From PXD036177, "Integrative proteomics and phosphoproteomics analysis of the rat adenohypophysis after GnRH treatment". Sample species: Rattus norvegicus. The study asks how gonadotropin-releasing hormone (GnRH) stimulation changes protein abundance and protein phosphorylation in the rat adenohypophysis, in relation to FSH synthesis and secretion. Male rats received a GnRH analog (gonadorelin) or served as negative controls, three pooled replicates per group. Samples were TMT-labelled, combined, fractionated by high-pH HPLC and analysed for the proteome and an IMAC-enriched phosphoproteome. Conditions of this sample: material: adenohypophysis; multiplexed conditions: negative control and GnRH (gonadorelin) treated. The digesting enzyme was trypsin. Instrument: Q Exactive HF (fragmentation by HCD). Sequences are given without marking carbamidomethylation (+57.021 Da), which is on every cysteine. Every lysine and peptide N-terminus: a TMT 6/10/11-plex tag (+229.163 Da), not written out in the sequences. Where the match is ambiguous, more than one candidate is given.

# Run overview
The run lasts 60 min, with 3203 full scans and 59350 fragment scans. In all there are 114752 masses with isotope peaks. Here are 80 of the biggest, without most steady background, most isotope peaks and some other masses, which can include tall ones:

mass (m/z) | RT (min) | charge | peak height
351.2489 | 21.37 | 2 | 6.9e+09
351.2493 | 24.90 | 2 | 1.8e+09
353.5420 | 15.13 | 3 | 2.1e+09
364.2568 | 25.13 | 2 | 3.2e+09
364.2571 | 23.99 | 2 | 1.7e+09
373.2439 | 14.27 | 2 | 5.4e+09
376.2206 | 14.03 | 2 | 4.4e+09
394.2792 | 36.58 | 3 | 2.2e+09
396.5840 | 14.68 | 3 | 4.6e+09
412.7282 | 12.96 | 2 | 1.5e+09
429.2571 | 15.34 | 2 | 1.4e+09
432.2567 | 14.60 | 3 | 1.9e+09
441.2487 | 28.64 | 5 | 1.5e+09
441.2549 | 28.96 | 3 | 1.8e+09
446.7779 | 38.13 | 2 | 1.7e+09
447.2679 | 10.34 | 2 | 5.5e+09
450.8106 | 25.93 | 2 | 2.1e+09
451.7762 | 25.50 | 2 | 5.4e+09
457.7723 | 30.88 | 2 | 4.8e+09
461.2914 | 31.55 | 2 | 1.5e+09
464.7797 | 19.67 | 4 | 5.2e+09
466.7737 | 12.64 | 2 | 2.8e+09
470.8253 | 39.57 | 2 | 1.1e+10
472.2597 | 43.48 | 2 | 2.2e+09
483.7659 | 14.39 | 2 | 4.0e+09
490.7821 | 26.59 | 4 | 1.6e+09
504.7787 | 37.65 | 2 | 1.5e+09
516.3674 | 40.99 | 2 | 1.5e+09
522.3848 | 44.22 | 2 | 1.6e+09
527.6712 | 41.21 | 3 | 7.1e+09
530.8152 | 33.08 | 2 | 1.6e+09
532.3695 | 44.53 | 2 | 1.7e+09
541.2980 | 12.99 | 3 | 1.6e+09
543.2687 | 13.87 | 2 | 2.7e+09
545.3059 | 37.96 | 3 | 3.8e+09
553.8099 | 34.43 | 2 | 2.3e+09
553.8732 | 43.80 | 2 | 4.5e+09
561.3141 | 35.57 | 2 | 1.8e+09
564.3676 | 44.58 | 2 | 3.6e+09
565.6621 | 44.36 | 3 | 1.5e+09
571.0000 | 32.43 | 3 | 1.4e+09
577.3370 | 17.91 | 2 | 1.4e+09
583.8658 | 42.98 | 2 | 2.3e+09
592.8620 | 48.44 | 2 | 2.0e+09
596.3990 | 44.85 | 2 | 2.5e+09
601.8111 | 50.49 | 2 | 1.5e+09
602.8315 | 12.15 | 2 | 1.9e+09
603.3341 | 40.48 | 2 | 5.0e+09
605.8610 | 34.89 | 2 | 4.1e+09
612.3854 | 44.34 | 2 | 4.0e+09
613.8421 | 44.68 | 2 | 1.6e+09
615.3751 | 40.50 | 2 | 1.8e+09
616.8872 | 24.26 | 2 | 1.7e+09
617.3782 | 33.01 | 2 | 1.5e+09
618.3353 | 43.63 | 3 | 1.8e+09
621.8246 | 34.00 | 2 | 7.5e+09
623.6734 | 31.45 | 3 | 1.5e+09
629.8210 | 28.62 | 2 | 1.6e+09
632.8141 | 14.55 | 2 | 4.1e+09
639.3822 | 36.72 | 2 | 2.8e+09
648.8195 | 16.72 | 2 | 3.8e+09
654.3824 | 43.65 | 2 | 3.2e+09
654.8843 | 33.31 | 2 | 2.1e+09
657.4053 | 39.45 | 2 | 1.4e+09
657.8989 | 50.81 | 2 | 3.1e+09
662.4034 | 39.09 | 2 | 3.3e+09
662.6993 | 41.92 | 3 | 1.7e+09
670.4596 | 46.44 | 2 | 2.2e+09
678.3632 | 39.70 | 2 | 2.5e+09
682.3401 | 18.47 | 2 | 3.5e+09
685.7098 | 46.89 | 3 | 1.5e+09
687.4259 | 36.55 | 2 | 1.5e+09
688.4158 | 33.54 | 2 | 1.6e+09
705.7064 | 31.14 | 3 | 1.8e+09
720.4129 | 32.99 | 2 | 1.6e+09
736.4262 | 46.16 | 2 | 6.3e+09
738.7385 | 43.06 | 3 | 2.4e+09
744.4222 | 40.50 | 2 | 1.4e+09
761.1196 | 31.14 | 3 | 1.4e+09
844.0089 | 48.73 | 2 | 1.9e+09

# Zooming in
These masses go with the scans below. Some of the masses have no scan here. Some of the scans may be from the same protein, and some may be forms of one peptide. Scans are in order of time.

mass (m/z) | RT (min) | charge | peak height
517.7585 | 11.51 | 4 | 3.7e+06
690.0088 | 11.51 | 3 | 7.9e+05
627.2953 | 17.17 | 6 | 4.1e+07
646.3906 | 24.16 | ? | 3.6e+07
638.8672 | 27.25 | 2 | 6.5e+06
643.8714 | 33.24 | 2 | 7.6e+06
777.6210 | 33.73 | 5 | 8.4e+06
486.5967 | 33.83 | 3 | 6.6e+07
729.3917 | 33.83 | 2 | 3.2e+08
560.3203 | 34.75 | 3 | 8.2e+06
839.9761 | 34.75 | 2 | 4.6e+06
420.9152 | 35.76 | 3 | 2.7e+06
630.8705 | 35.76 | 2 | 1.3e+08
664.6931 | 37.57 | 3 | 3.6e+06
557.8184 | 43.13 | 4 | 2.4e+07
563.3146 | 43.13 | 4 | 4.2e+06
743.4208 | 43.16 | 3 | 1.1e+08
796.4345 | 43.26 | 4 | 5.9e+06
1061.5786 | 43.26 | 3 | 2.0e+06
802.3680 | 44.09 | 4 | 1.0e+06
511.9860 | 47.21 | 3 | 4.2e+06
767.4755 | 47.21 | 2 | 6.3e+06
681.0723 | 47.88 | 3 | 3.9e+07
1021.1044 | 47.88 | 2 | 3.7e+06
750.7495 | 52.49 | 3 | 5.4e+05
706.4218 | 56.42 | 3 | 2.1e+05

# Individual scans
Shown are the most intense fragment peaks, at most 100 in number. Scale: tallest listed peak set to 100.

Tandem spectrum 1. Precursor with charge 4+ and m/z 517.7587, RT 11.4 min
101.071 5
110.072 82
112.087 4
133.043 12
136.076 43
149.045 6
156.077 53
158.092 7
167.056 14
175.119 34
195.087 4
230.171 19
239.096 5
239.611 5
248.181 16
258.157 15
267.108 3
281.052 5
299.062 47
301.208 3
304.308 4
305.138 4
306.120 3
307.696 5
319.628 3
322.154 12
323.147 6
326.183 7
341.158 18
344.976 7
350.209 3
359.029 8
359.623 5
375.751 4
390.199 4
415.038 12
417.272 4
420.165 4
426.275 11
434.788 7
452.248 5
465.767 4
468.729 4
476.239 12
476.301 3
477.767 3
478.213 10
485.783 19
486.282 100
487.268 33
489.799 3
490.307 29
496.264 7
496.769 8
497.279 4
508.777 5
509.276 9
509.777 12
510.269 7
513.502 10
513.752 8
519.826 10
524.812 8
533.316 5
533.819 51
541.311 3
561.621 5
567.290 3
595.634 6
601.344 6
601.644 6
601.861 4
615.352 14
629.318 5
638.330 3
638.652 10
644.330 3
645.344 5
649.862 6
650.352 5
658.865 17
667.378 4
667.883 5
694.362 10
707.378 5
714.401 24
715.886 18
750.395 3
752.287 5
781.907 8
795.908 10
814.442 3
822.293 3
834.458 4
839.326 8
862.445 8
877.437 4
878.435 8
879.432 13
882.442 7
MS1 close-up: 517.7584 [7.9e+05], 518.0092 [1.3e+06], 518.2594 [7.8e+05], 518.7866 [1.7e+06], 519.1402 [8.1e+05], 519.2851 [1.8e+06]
ID: KYTQSYSNCHGQH
How sure: 99%
Protein: Alpha-1-macroglobulin (A1m, Q63041)
Ions assigned: 156.077 y1, 341.158 y3, 478.213 y4, 239.611 y4^2, 319.628 y5^2, 752.287 y6, 839.326 y7, 420.165 y7^2, 375.751 b2^2, 426.275 b3^2, 490.307 b4^2, 533.819 b5^2, 615.352 b6^2, 658.865 b7^2, 715.886 b8^2, 795.908 b9^2, 595.634 b11^3, 638.330 b12^3, 267.108 y2-NH3, 323.147 y3-H2O, 822.293 y7-NH3, 417.272 b3-H2O^2, 524.812 b5-H2O^2, 649.862 b7-H2O^2, 650.352 b7-NH3^2, 707.378 b8-NH3^2, 513.502 precursor-NH3^4, 101.071 immonium Q, 110.072 immonium H, 133.043 immonium C(cam), 136.076 immonium Y, 230.171 tag ion, 513.752 precursor-NH3^4+i

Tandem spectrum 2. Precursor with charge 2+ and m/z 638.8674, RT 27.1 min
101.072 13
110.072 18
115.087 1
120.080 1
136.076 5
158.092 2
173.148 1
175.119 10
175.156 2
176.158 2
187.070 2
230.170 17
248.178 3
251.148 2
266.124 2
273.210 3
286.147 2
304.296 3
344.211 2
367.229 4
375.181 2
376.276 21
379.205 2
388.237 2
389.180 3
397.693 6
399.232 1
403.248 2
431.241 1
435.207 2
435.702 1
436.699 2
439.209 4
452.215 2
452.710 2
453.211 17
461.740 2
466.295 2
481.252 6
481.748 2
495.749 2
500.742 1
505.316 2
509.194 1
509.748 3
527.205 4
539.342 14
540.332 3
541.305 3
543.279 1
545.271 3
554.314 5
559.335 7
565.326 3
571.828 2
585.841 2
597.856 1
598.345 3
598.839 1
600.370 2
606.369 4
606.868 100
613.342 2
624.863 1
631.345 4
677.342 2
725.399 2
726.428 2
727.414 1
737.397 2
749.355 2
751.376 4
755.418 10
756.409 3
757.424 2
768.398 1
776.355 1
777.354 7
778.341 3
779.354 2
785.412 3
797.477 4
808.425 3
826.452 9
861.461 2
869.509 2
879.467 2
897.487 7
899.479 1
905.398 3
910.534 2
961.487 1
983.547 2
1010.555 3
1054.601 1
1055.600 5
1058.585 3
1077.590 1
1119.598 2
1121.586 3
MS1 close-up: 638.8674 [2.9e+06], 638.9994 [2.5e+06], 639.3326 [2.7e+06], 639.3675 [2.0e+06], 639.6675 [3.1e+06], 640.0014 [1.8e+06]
ID: NSM[+15.9949]VLALQR
How sure: 90%
Protein: Glutathione S-transferase theta-2 (Gstt2, P30713)
Ions assigned: 175.119 y1, 600.370 y5, 344.211 b1, 431.241 b2, 677.342 b4, 861.461 b6, 158.092 y1-NH3, 286.147 y2-NH3, 399.232 y3-NH3, 869.509 y8-CH4SO, 613.342 b4-CH4SO, 726.428 b5-CH4SO, 403.248 a2, 101.072 immonium Q, 230.170 tag ion

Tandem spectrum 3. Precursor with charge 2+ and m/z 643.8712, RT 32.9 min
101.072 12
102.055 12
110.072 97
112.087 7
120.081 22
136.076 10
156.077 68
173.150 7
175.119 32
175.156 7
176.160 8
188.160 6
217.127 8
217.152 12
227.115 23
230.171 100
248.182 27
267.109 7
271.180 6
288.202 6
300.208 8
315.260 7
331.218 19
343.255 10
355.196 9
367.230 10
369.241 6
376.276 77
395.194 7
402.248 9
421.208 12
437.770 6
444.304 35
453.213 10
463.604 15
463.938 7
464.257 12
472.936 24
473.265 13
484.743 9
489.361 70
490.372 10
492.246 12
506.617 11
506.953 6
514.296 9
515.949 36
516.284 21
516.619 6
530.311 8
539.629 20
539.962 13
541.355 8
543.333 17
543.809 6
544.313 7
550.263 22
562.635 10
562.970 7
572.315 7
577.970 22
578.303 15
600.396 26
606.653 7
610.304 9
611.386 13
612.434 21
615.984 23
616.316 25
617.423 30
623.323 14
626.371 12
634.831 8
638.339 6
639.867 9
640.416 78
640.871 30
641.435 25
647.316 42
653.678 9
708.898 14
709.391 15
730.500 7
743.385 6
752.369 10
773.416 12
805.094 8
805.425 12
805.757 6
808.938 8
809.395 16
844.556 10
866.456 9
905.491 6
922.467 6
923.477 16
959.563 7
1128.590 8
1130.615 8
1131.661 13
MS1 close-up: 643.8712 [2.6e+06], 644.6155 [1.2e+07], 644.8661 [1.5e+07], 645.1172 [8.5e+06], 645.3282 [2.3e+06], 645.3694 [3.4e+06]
ID: TLPVPPPEAH
How sure: 99%
Protein: Glutathione S-transferase theta-2 (Gstt2, P30713)
Ions assigned: 156.077 y1, 227.115 y2, 453.213 y4, 550.263 y5, 647.316 y6, 331.218 b1, 444.304 b2, 541.355 b3, 640.416 b4, 1131.661 b9, 395.194 internal PPEA, 421.208 internal PPPE, 492.246 internal PPPEA, 102.055 immonium E, 110.072 immonium H, 230.171 tag ion

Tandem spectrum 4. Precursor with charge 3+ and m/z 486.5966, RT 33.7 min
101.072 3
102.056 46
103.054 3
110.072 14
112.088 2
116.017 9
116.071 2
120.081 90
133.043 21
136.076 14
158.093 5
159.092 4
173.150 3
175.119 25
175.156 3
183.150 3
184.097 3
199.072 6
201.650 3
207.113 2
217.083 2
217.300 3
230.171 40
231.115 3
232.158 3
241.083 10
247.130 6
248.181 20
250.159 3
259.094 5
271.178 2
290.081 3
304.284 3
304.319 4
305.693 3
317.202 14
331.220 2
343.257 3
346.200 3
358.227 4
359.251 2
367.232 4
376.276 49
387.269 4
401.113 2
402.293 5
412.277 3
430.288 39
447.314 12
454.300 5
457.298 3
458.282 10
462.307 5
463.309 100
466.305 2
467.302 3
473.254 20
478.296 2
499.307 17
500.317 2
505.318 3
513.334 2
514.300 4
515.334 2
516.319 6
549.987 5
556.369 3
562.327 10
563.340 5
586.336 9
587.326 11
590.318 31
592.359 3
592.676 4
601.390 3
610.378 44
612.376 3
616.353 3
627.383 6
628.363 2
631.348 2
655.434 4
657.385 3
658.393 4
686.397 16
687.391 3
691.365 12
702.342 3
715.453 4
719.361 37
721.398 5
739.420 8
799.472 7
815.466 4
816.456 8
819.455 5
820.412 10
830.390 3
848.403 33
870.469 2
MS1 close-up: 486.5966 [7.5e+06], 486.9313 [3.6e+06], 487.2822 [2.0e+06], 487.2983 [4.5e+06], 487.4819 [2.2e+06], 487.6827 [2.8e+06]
ID: SICEEFSK
How sure: 99%
Protein: Alpha-1-macroglobulin (A1m, Q63041)
Ions assigned: 376.276 y1, 463.309 y2, 232.158 y2^2, 610.378 y3, 305.693 y3^2, 739.420 y4, 317.202 b1, 430.288 b2, 590.318 b3, 719.361 b4, 848.403 b5, 359.251 y1-NH3, 412.277 b2-H2O, 830.390 b5-H2O, 402.293 a2, 562.327 a3, 691.365 a4, 820.412 a5, 241.083 internal EE-H2O, 259.094 internal EE, 290.081 internal CE, 102.056 immonium E, 120.081 immonium F, 133.043 immonium C(cam), 230.171 tag ion

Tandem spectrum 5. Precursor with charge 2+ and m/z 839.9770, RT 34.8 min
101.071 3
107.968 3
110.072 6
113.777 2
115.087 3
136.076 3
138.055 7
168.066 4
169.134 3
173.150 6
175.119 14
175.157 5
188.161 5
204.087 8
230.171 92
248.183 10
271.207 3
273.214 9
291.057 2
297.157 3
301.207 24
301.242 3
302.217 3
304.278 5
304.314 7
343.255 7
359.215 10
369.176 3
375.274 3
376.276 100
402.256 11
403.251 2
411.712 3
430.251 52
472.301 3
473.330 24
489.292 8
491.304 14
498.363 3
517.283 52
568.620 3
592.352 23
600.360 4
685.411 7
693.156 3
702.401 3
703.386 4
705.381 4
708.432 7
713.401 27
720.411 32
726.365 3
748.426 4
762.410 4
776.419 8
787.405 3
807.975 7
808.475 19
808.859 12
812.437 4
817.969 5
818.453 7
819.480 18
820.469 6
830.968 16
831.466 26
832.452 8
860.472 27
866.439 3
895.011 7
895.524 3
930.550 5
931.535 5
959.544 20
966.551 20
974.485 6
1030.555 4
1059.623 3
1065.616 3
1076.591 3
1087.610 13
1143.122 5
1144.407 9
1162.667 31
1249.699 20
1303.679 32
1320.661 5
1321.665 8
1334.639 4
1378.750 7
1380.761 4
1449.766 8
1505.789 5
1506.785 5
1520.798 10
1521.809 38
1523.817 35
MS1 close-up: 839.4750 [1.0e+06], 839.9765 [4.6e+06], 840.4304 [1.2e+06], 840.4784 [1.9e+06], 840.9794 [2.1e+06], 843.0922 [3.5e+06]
ID: AESPVFVQTDK
How sure: 99%
Protein: Alpha-1-macroglobulin (A1m, Q63041)
Ions assigned: 376.276 y1, 491.304 y2, 592.352 y3, 720.411 y4, 819.480 y5, 966.551 y6, 1065.616 y7, 1162.667 y8, 1249.699 y9, 1378.750 y10, 301.207 b1, 430.251 b2, 517.283 b3, 713.401 b5, 860.472 b6, 959.544 b7, 1087.610 b8, 1303.679 b10, 702.401 y4-H2O, 703.386 y4-NH3, 273.214 a1, 402.256 a2, 489.292 a3, 685.411 a5, 830.968 precursor-H2O^2, 831.466 precursor-NH3^2, 101.071 immonium Q, 230.171 tag ion

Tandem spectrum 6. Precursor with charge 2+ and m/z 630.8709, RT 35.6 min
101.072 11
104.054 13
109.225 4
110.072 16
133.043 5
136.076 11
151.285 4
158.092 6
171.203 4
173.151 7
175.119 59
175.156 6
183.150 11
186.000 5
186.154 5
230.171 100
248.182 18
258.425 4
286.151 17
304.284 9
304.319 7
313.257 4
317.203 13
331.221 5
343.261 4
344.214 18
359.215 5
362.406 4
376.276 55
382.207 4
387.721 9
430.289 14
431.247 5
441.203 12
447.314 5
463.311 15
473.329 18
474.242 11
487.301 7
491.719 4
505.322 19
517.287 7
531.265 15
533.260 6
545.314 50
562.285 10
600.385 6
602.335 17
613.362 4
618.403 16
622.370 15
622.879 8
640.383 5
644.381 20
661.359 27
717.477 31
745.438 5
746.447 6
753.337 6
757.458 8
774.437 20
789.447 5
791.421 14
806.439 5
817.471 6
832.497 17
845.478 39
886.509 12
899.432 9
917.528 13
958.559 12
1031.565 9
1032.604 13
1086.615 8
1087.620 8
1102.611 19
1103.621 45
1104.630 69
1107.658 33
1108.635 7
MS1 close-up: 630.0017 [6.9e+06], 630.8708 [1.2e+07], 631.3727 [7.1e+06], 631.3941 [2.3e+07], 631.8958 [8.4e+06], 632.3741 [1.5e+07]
Against scan 2, the neutral mass is about 15.99 Da lighter. Recurring here: scan 2's b1, b2 and y1. Shifted by that mass: that scan's b4 to 661.359, b6 to 845.478.
ID: NSMVLALQR
How sure: 99%
Protein: Glutathione S-transferase theta-2 (Gstt2, P30713)
Ions assigned: 175.119 y1, 487.301 y4, 600.385 y5, 917.528 y8, 344.214 b1, 431.247 b2, 562.285 b3, 661.359 b4, 774.437 b5, 845.478 b6, 958.559 b7, 1086.615 b8, 158.092 y1-NH3, 286.151 y2-NH3, 746.447 a5, 101.072 immonium Q, 104.054 immonium M, 230.171 tag ion, 1087.620 b8+i

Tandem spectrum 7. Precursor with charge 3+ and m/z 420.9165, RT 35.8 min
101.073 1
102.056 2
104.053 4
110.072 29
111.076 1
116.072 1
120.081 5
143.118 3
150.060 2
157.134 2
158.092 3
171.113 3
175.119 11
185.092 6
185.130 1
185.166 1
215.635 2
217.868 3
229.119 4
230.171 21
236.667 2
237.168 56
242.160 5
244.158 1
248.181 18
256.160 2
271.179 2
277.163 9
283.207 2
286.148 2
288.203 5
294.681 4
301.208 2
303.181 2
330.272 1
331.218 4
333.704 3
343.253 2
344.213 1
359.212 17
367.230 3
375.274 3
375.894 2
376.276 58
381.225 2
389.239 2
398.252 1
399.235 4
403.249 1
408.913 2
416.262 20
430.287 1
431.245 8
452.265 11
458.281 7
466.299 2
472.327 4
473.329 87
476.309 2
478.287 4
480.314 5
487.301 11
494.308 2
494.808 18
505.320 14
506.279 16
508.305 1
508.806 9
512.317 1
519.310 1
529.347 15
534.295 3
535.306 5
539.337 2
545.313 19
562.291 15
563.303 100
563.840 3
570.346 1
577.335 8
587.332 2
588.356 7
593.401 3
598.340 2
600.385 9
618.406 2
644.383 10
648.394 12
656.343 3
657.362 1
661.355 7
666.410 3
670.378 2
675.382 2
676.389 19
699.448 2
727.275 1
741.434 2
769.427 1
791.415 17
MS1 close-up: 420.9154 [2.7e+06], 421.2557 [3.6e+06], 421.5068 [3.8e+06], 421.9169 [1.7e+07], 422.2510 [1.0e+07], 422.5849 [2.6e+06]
Same neutral mass as scan 6, in a different charge state and at about the same time. Recurring here: scan 6's b1, b2, b3, b4, y1, y4 and y5.
ID: NSMVLALQR
How sure: 90%
Protein: Glutathione S-transferase theta-2 (Gstt2, P30713)
Ions assigned: 175.119 y1, 303.181 y2, 416.262 y3, 487.301 y4, 600.385 y5, 699.448 y6, 344.213 b1, 431.245 b2, 562.291 b3, 661.355 b4, 158.092 y1-NH3, 286.148 y2-NH3, 398.252 y3-H2O, 399.235 y3-NH3, 403.249 a2, 534.295 a3, 101.073 immonium Q, 104.053 immonium M, 230.171 tag ion

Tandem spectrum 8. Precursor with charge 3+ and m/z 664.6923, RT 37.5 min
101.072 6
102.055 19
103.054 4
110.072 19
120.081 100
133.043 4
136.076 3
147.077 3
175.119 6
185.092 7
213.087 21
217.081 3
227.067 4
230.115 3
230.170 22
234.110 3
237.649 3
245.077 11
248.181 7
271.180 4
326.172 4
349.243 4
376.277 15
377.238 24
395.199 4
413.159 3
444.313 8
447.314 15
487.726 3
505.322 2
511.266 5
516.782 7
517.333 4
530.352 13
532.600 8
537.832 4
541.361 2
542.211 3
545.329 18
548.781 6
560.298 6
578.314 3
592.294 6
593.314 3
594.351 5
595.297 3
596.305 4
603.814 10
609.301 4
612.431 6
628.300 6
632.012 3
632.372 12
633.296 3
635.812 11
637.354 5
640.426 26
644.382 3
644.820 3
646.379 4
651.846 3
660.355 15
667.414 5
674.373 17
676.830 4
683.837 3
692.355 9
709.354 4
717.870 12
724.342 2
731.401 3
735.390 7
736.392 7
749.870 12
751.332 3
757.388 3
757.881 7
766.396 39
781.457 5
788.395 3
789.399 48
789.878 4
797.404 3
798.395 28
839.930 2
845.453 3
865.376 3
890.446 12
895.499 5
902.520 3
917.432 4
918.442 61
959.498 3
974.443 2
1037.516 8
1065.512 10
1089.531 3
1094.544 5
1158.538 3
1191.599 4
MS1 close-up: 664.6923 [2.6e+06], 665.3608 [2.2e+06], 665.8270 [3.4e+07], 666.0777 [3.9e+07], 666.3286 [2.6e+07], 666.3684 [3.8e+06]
ID: TLPVPPPEAHASM[+15.9949]MLR
How sure: 50%
Other contenders: TLPVPPPEAHASMM[+15.9949]LR [40%]
Positional isomers that this scan does not fully resolve.
Protein: Glutathione S-transferase theta-2 (Gstt2, P30713)
Ions assigned, taking the likeliest candidate: 175.119 y1, 724.342 y6, 1158.538 y10, 628.300 y11^2, 676.830 y12^2, 541.361 b3, 640.426 b4, 271.180 y2-NH3, 660.355 y6-CH4SO, 1094.544 y10-CH4SO, 1191.599 y11-CH4SO, 596.305 y11-CH4SO^2, 612.431 a4, 102.055 immonium E, 110.072 immonium H, 230.170 tag ion

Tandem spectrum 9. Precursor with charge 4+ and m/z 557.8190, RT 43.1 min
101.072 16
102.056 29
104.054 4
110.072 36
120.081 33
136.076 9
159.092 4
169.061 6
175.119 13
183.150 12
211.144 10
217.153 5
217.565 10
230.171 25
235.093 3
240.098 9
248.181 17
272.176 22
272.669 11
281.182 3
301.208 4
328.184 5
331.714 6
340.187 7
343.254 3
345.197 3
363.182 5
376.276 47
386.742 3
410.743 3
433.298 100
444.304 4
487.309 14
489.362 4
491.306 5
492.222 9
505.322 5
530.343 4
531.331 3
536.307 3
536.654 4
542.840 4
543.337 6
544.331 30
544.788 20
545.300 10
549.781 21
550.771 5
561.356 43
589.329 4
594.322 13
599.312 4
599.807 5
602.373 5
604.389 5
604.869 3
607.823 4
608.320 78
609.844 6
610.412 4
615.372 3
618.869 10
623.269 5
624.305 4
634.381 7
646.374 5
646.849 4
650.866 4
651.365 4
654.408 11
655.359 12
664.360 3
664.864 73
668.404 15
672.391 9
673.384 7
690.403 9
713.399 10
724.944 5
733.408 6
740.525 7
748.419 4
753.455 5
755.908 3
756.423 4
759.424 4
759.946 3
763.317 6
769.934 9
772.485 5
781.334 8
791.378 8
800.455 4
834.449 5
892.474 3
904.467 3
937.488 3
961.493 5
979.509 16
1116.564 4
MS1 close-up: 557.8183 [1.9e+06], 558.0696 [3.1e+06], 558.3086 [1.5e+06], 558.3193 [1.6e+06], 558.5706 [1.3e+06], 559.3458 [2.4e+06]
ID: GSIFNSGSHVLPLEQGK
How sure: 99%
Protein: Alpha-1-macroglobulin (A1m, Q63041)
Ions assigned: 376.276 y1, 433.298 y2, 217.153 y2^2, 561.356 y3, 281.182 y3^2, 690.403 y4, 487.309 b3, 634.381 b4, 748.419 b5, 892.474 b7, 979.509 b8, 1116.564 b9, 608.320 b10^2, 664.864 b11^2, 769.934 b13^2, 834.449 b14^2, 544.331 y3-NH3, 272.669 y3-NH3^2, 672.391 y4-H2O, 961.493 b8-H2O, 549.781 b9-H2O^2, 599.312 b10-H2O^2, 599.807 b10-NH3^2, 183.150 internal LP-CO, 211.144 internal LP, 340.187 internal PLE, 101.072 immonium Q, 102.056 immonium E, 110.072 immonium H, 120.081 immonium F, 230.171 tag ion

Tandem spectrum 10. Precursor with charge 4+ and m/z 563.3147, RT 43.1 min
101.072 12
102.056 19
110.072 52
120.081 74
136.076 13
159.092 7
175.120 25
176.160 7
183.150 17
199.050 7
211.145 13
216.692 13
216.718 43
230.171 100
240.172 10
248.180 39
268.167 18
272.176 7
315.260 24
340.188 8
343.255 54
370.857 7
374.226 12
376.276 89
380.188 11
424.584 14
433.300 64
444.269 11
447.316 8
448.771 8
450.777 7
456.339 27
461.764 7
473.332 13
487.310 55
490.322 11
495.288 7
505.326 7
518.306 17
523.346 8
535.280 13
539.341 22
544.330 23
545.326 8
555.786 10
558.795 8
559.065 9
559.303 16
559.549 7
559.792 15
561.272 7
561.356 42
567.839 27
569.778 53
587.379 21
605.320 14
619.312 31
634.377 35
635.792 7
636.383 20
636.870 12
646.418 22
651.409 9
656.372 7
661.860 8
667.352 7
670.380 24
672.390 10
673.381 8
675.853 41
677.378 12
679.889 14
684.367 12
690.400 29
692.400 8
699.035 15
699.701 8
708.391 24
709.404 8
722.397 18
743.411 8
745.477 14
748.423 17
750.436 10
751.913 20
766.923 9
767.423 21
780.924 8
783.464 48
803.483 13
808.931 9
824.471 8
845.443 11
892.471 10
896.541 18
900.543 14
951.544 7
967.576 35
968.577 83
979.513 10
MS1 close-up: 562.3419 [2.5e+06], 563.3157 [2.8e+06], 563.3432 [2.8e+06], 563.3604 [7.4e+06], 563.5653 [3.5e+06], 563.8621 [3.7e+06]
ID: no confident match

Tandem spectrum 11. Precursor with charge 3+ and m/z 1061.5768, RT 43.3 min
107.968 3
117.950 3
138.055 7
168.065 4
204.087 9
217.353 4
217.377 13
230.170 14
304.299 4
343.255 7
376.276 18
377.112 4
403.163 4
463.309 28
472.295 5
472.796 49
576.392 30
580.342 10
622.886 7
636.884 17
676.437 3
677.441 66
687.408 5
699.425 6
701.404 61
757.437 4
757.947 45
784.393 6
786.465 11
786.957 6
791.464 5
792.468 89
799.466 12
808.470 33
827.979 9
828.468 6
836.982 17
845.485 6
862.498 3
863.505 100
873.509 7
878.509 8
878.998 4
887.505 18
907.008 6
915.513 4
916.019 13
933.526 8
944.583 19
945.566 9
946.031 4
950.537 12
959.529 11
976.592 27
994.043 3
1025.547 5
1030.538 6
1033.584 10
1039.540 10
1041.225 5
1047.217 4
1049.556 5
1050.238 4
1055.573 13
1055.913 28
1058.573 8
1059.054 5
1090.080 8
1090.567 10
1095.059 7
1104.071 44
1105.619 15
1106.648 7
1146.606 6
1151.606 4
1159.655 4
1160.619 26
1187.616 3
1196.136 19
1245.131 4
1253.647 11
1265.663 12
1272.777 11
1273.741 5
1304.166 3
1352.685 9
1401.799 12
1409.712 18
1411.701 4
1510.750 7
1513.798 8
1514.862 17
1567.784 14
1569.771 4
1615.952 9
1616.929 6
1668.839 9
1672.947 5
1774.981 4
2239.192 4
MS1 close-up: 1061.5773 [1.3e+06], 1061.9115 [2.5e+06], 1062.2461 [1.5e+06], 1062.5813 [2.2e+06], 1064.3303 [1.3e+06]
ID: IKEDGTGIELTGTGSCEIAN[+0.9840]TLSK
How sure: 98%
Protein: Alpha-1-macroglobulin (A1m, Q63041)
Ions assigned: 376.276 y1, 463.309 y2, 576.392 y3, 677.441 y4, 792.468 y5, 863.505 y6, 976.592 y7, 1105.619 y8, 1265.663 y9, 1352.685 y10, 1409.712 y11, 1510.750 y12, 1567.784 y13, 784.393 y13^2, 1668.839 y14, 343.255 b1, 944.583 b4, 472.796 b4^2, 580.342 b7^2, 636.884 b8^2, 1401.799 b9, 701.404 b9^2, 757.947 b10^2, 1615.952 b11, 808.470 b11^2, 1672.947 b12, 836.982 b12^2, 887.505 b13^2, 916.019 b14^2, 959.529 b15^2, 1039.540 b16^2, 1104.071 b17^2, 1160.619 b18^2, 1196.136 b19^2, 1253.647 b20^2, 1304.166 b21^2, 845.485 y6-H2O, 799.466 b11-H2O^2, 827.979 b12-H2O^2, 828.468 b12-NH3^2, 878.509 b13-H2O^2, 878.998 b13-NH3^2, 907.008 b14-H2O^2, 950.537 b15-H2O^2, 1030.538 b16-H2O^2, 1095.059 b17-H2O^2, 1151.606 b18-H2O^2, 1187.616 b19-NH3^2, 1245.131 b20-NH3^2, 1055.573 precursor-H2O^3, 1055.913 precursor-NH3^3, 377.112 internal SCE, 403.163 internal CEI, 230.170 tag ion

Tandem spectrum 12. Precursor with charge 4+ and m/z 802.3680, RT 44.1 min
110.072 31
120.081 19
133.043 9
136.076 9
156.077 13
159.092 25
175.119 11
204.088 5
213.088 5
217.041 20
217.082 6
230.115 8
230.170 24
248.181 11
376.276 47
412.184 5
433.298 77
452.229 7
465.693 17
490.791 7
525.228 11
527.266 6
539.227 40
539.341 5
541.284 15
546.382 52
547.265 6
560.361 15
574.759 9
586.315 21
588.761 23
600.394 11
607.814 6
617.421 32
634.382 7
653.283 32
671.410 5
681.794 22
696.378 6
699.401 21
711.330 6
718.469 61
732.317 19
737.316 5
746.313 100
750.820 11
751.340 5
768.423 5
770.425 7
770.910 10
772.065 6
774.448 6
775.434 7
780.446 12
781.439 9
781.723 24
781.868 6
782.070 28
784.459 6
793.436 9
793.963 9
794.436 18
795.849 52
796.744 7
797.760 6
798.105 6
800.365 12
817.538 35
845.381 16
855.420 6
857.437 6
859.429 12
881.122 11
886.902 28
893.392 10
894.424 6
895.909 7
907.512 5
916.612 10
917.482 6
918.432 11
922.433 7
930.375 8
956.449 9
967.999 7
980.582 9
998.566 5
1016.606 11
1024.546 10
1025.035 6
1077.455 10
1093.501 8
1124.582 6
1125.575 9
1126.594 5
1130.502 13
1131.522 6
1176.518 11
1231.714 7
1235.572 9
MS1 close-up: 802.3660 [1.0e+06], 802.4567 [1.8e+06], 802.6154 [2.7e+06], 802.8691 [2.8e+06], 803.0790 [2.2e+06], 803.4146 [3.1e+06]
ID: QNNICFDNWWVDEYHTQADHSAAR
How sure: 99%
Protein: Alpha-1-macroglobulin (A1m, Q63041)
Ions assigned: 175.119 y1, 541.284 y5, 855.420 y8, 956.449 y9, 1093.501 y10, 547.265 y10^2, 750.820 y13^2, 800.365 y14^2, 893.392 y15^2, 586.315 b3, 699.401 b4, 859.429 b5, 1235.572 b8, 1176.518 b16^2, 798.105 precursor-NH3^4, 110.072 immonium H, 120.081 immonium F, 133.043 immonium C(cam), 136.076 immonium Y, 159.092 immonium W, 230.170 tag ion

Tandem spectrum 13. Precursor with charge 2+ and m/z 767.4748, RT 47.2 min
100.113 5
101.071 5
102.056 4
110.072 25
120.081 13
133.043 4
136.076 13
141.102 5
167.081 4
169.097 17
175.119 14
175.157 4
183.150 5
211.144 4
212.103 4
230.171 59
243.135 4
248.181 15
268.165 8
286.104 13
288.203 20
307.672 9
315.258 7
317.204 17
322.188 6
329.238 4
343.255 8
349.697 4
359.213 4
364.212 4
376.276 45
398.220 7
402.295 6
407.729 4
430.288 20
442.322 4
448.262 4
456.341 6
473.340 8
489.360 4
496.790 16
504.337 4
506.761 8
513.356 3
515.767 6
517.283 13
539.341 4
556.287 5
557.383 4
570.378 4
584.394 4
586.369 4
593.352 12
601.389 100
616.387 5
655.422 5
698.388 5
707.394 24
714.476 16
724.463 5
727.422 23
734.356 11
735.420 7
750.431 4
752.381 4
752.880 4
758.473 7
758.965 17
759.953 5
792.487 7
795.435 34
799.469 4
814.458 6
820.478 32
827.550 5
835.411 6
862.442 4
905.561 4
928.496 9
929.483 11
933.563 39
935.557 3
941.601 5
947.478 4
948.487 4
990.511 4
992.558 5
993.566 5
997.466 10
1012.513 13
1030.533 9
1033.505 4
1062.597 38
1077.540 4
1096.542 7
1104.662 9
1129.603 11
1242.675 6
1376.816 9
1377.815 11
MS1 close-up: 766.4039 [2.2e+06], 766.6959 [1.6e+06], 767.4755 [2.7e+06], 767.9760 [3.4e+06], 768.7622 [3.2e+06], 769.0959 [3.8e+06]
ID: SIYNLLPQK
How sure: 99%
Protein: Alpha-1-macroglobulin (A1m, Q63041)
Ions assigned: 376.276 y1, 504.337 y2, 601.389 y3, 714.476 y4, 827.550 y5, 941.601 y6, 1104.662 y7, 317.204 b1, 430.288 b2, 593.352 b3, 707.394 b4, 820.478 b5, 933.563 b6, 402.295 a2, 792.487 a5, 758.473 precursor-H2O^2, 758.965 precursor-NH3^2, 101.071 immonium Q, 136.076 immonium Y, 230.171 tag ion

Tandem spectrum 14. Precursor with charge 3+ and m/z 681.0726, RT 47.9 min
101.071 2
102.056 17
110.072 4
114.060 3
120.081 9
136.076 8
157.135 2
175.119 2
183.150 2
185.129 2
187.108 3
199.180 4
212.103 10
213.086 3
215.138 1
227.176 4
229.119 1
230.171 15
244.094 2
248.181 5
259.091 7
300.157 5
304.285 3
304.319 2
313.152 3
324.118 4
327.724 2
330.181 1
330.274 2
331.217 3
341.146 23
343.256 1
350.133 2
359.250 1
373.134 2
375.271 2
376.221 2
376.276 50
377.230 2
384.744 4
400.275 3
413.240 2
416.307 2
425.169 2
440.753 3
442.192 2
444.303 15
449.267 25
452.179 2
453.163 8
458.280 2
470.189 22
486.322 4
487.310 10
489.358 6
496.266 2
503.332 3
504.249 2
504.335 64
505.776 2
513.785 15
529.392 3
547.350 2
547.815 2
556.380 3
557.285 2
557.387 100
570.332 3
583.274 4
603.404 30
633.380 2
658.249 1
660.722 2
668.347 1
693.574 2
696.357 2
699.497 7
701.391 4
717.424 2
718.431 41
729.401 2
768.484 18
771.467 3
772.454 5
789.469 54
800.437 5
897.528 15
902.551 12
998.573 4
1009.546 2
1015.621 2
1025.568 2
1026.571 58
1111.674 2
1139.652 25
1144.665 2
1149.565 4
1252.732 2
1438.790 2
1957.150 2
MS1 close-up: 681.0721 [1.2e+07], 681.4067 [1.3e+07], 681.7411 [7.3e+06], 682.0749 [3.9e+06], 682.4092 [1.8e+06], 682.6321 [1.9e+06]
ID: TILPNEELIADVQK
How sure: 99%
Protein: Alpha-1-macroglobulin (A1m, Q63041)
Ions assigned: 376.276 y1, 504.335 y2, 603.404 y3, 718.431 y4, 789.469 y5, 902.551 y6, 331.217 b1, 444.303 b2, 557.387 b3, 768.484 b5, 897.528 b6, 1026.571 b7, 1139.652 b8, 1252.732 b9, 1438.790 b11, 359.250 y1-NH3, 486.322 y2-H2O, 487.310 y2-NH3, 1009.546 b7-NH3, 416.307 a2, 529.392 a3, 998.573 a7, 157.135 internal IA-CO, 185.129 internal IA, 199.180 internal IL-CO, 212.103 internal PN, 227.176 internal IL, 244.094 internal NE, 259.091 internal EE, 300.157 internal IAD, 341.146 internal PNE, 373.134 internal NEE, 413.240 internal LIAD, 470.189 internal PNEE, 583.274 internal PNEEL, 696.357 internal PNEELI, 101.071 immonium Q, 102.056 immonium E, 230.171 tag ion

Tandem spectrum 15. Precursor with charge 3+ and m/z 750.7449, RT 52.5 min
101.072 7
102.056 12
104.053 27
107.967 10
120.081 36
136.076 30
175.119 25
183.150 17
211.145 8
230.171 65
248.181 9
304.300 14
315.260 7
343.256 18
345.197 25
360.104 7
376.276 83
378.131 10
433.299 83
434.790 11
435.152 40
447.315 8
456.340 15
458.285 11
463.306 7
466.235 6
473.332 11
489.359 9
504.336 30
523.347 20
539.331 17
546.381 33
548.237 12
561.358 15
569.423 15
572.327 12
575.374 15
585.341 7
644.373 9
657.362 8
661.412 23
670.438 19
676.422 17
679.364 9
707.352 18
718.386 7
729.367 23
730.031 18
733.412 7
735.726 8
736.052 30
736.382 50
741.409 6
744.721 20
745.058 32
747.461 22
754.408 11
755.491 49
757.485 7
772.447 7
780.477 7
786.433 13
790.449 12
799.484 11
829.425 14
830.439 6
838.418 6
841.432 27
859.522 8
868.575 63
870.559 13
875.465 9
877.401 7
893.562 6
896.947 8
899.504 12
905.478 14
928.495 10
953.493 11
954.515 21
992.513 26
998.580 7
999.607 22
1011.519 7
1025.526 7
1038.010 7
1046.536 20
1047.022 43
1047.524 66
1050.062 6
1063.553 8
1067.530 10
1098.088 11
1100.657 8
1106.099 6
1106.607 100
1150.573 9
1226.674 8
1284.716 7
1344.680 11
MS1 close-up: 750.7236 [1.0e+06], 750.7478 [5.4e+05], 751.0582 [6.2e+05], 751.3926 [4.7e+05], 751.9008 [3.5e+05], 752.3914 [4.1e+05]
ID: ILIGELMTSASDEDLGK
How sure: 90%
Protein: DENN domain containing 5B (Dennd5b, A0A8I5ZYN4)
Ions assigned: 376.276 y1, 433.299 y2, 546.381 y3, 661.412 y4, 790.449 y5, 905.478 y6, 992.513 y7, 1063.553 y8, 1150.573 y9, 343.256 b1, 456.340 b2, 569.423 b3, 755.491 b5, 868.575 b6, 999.607 b7, 1100.657 b8, 644.373 y4-NH3, 772.447 y5-H2O, 1046.536 y8-NH3, 315.260 a1, 360.104 internal DED, 102.056 immonium E, 104.053 immonium M, 230.171 tag ion

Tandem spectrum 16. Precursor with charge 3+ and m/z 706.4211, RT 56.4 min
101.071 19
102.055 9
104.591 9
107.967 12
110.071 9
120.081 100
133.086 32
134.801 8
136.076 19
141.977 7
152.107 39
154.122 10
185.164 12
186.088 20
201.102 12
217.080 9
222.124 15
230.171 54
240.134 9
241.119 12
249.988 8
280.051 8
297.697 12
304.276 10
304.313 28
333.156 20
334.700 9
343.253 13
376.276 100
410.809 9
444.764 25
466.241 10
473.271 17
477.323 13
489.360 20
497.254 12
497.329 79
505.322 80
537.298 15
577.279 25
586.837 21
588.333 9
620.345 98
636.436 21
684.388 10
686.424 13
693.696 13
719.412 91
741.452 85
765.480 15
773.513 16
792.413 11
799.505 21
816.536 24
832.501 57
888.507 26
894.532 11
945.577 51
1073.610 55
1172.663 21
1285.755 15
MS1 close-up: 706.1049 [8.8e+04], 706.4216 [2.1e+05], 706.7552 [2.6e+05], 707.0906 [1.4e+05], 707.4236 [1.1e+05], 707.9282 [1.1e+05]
ID: PGLPFFGQVLLVDEK
How sure: 99%
Protein: Alpha-1-macroglobulin (A1m, Q63041)
Ions assigned: 376.276 y1, 505.322 y2, 620.345 y3, 719.412 y4, 832.501 y5, 945.577 y6, 497.329 b3, 741.452 b5, 888.507 b6, 1073.610 b8, 1172.663 b9, 1285.755 b10, 186.088 internal GQ, 333.156 internal FGQ, 577.279 internal PFFGQ, 101.071 immonium Q, 102.055 immonium E, 120.081 immonium F, 230.171 tag ion

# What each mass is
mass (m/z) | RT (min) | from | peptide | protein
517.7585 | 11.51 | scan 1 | KYTQSYSNCHGQH | A1m
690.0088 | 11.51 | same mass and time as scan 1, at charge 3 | KYTQSYSNCHGQH | A1m
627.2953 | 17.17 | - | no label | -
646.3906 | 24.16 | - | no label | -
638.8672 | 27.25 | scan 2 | NSM[+15.9949]VLALQR | Gstt2
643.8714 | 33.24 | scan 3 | TLPVPPPEAH | Gstt2
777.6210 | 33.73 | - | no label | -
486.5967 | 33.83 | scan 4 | SICEEFSK | A1m
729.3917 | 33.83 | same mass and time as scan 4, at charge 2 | SICEEFSK | A1m
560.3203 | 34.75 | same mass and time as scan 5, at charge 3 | AESPVFVQTDK | A1m
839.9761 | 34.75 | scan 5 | AESPVFVQTDK | A1m
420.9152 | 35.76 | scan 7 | NSMVLALQR | Gstt2
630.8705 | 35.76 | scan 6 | NSMVLALQR | Gstt2
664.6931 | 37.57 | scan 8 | TLPVPPPEAHASM[+15.9949]MLR (site uncertain) | Gstt2
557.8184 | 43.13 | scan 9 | GSIFNSGSHVLPLEQGK | A1m
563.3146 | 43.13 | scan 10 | no label | -
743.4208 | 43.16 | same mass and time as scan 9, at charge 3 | GSIFNSGSHVLPLEQGK | A1m
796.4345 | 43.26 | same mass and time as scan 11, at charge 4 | IKEDGTGIELTGTGSCEIAN[+0.9840]TLSK | A1m
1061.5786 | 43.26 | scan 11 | IKEDGTGIELTGTGSCEIAN[+0.9840]TLSK | A1m
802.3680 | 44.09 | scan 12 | QNNICFDNWWVDEYHTQADHSAAR | A1m
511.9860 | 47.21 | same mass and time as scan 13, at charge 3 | SIYNLLPQK | A1m
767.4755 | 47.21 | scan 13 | SIYNLLPQK | A1m
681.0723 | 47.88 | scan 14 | TILPNEELIADVQK | A1m
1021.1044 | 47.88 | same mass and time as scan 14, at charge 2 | TILPNEELIADVQK | A1m
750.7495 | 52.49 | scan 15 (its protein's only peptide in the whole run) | ILIGELMTSASDEDLGK | Dennd5b (rests on one peptide)
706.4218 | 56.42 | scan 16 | PGLPFFGQVLLVDEK | A1m

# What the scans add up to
- Scans 1, 4, 5, 9, 11, 12, 13, 14 and 16: 9 peptides of Alpha-1-macroglobulin (A1m, Q63041). These scans cover residues 123-133, 269-281, 284-291, 325-348, 360-374, 426-449, 502-518, 543-556 and 616-624 of its 1500 residues.
- Scans 2, 3, 6, 7 and 8: 3 peptides of Glutathione S-transferase theta-2 (Gstt2, P30713). These scans cover residues 137-145 and 224-239 of its 244 residues.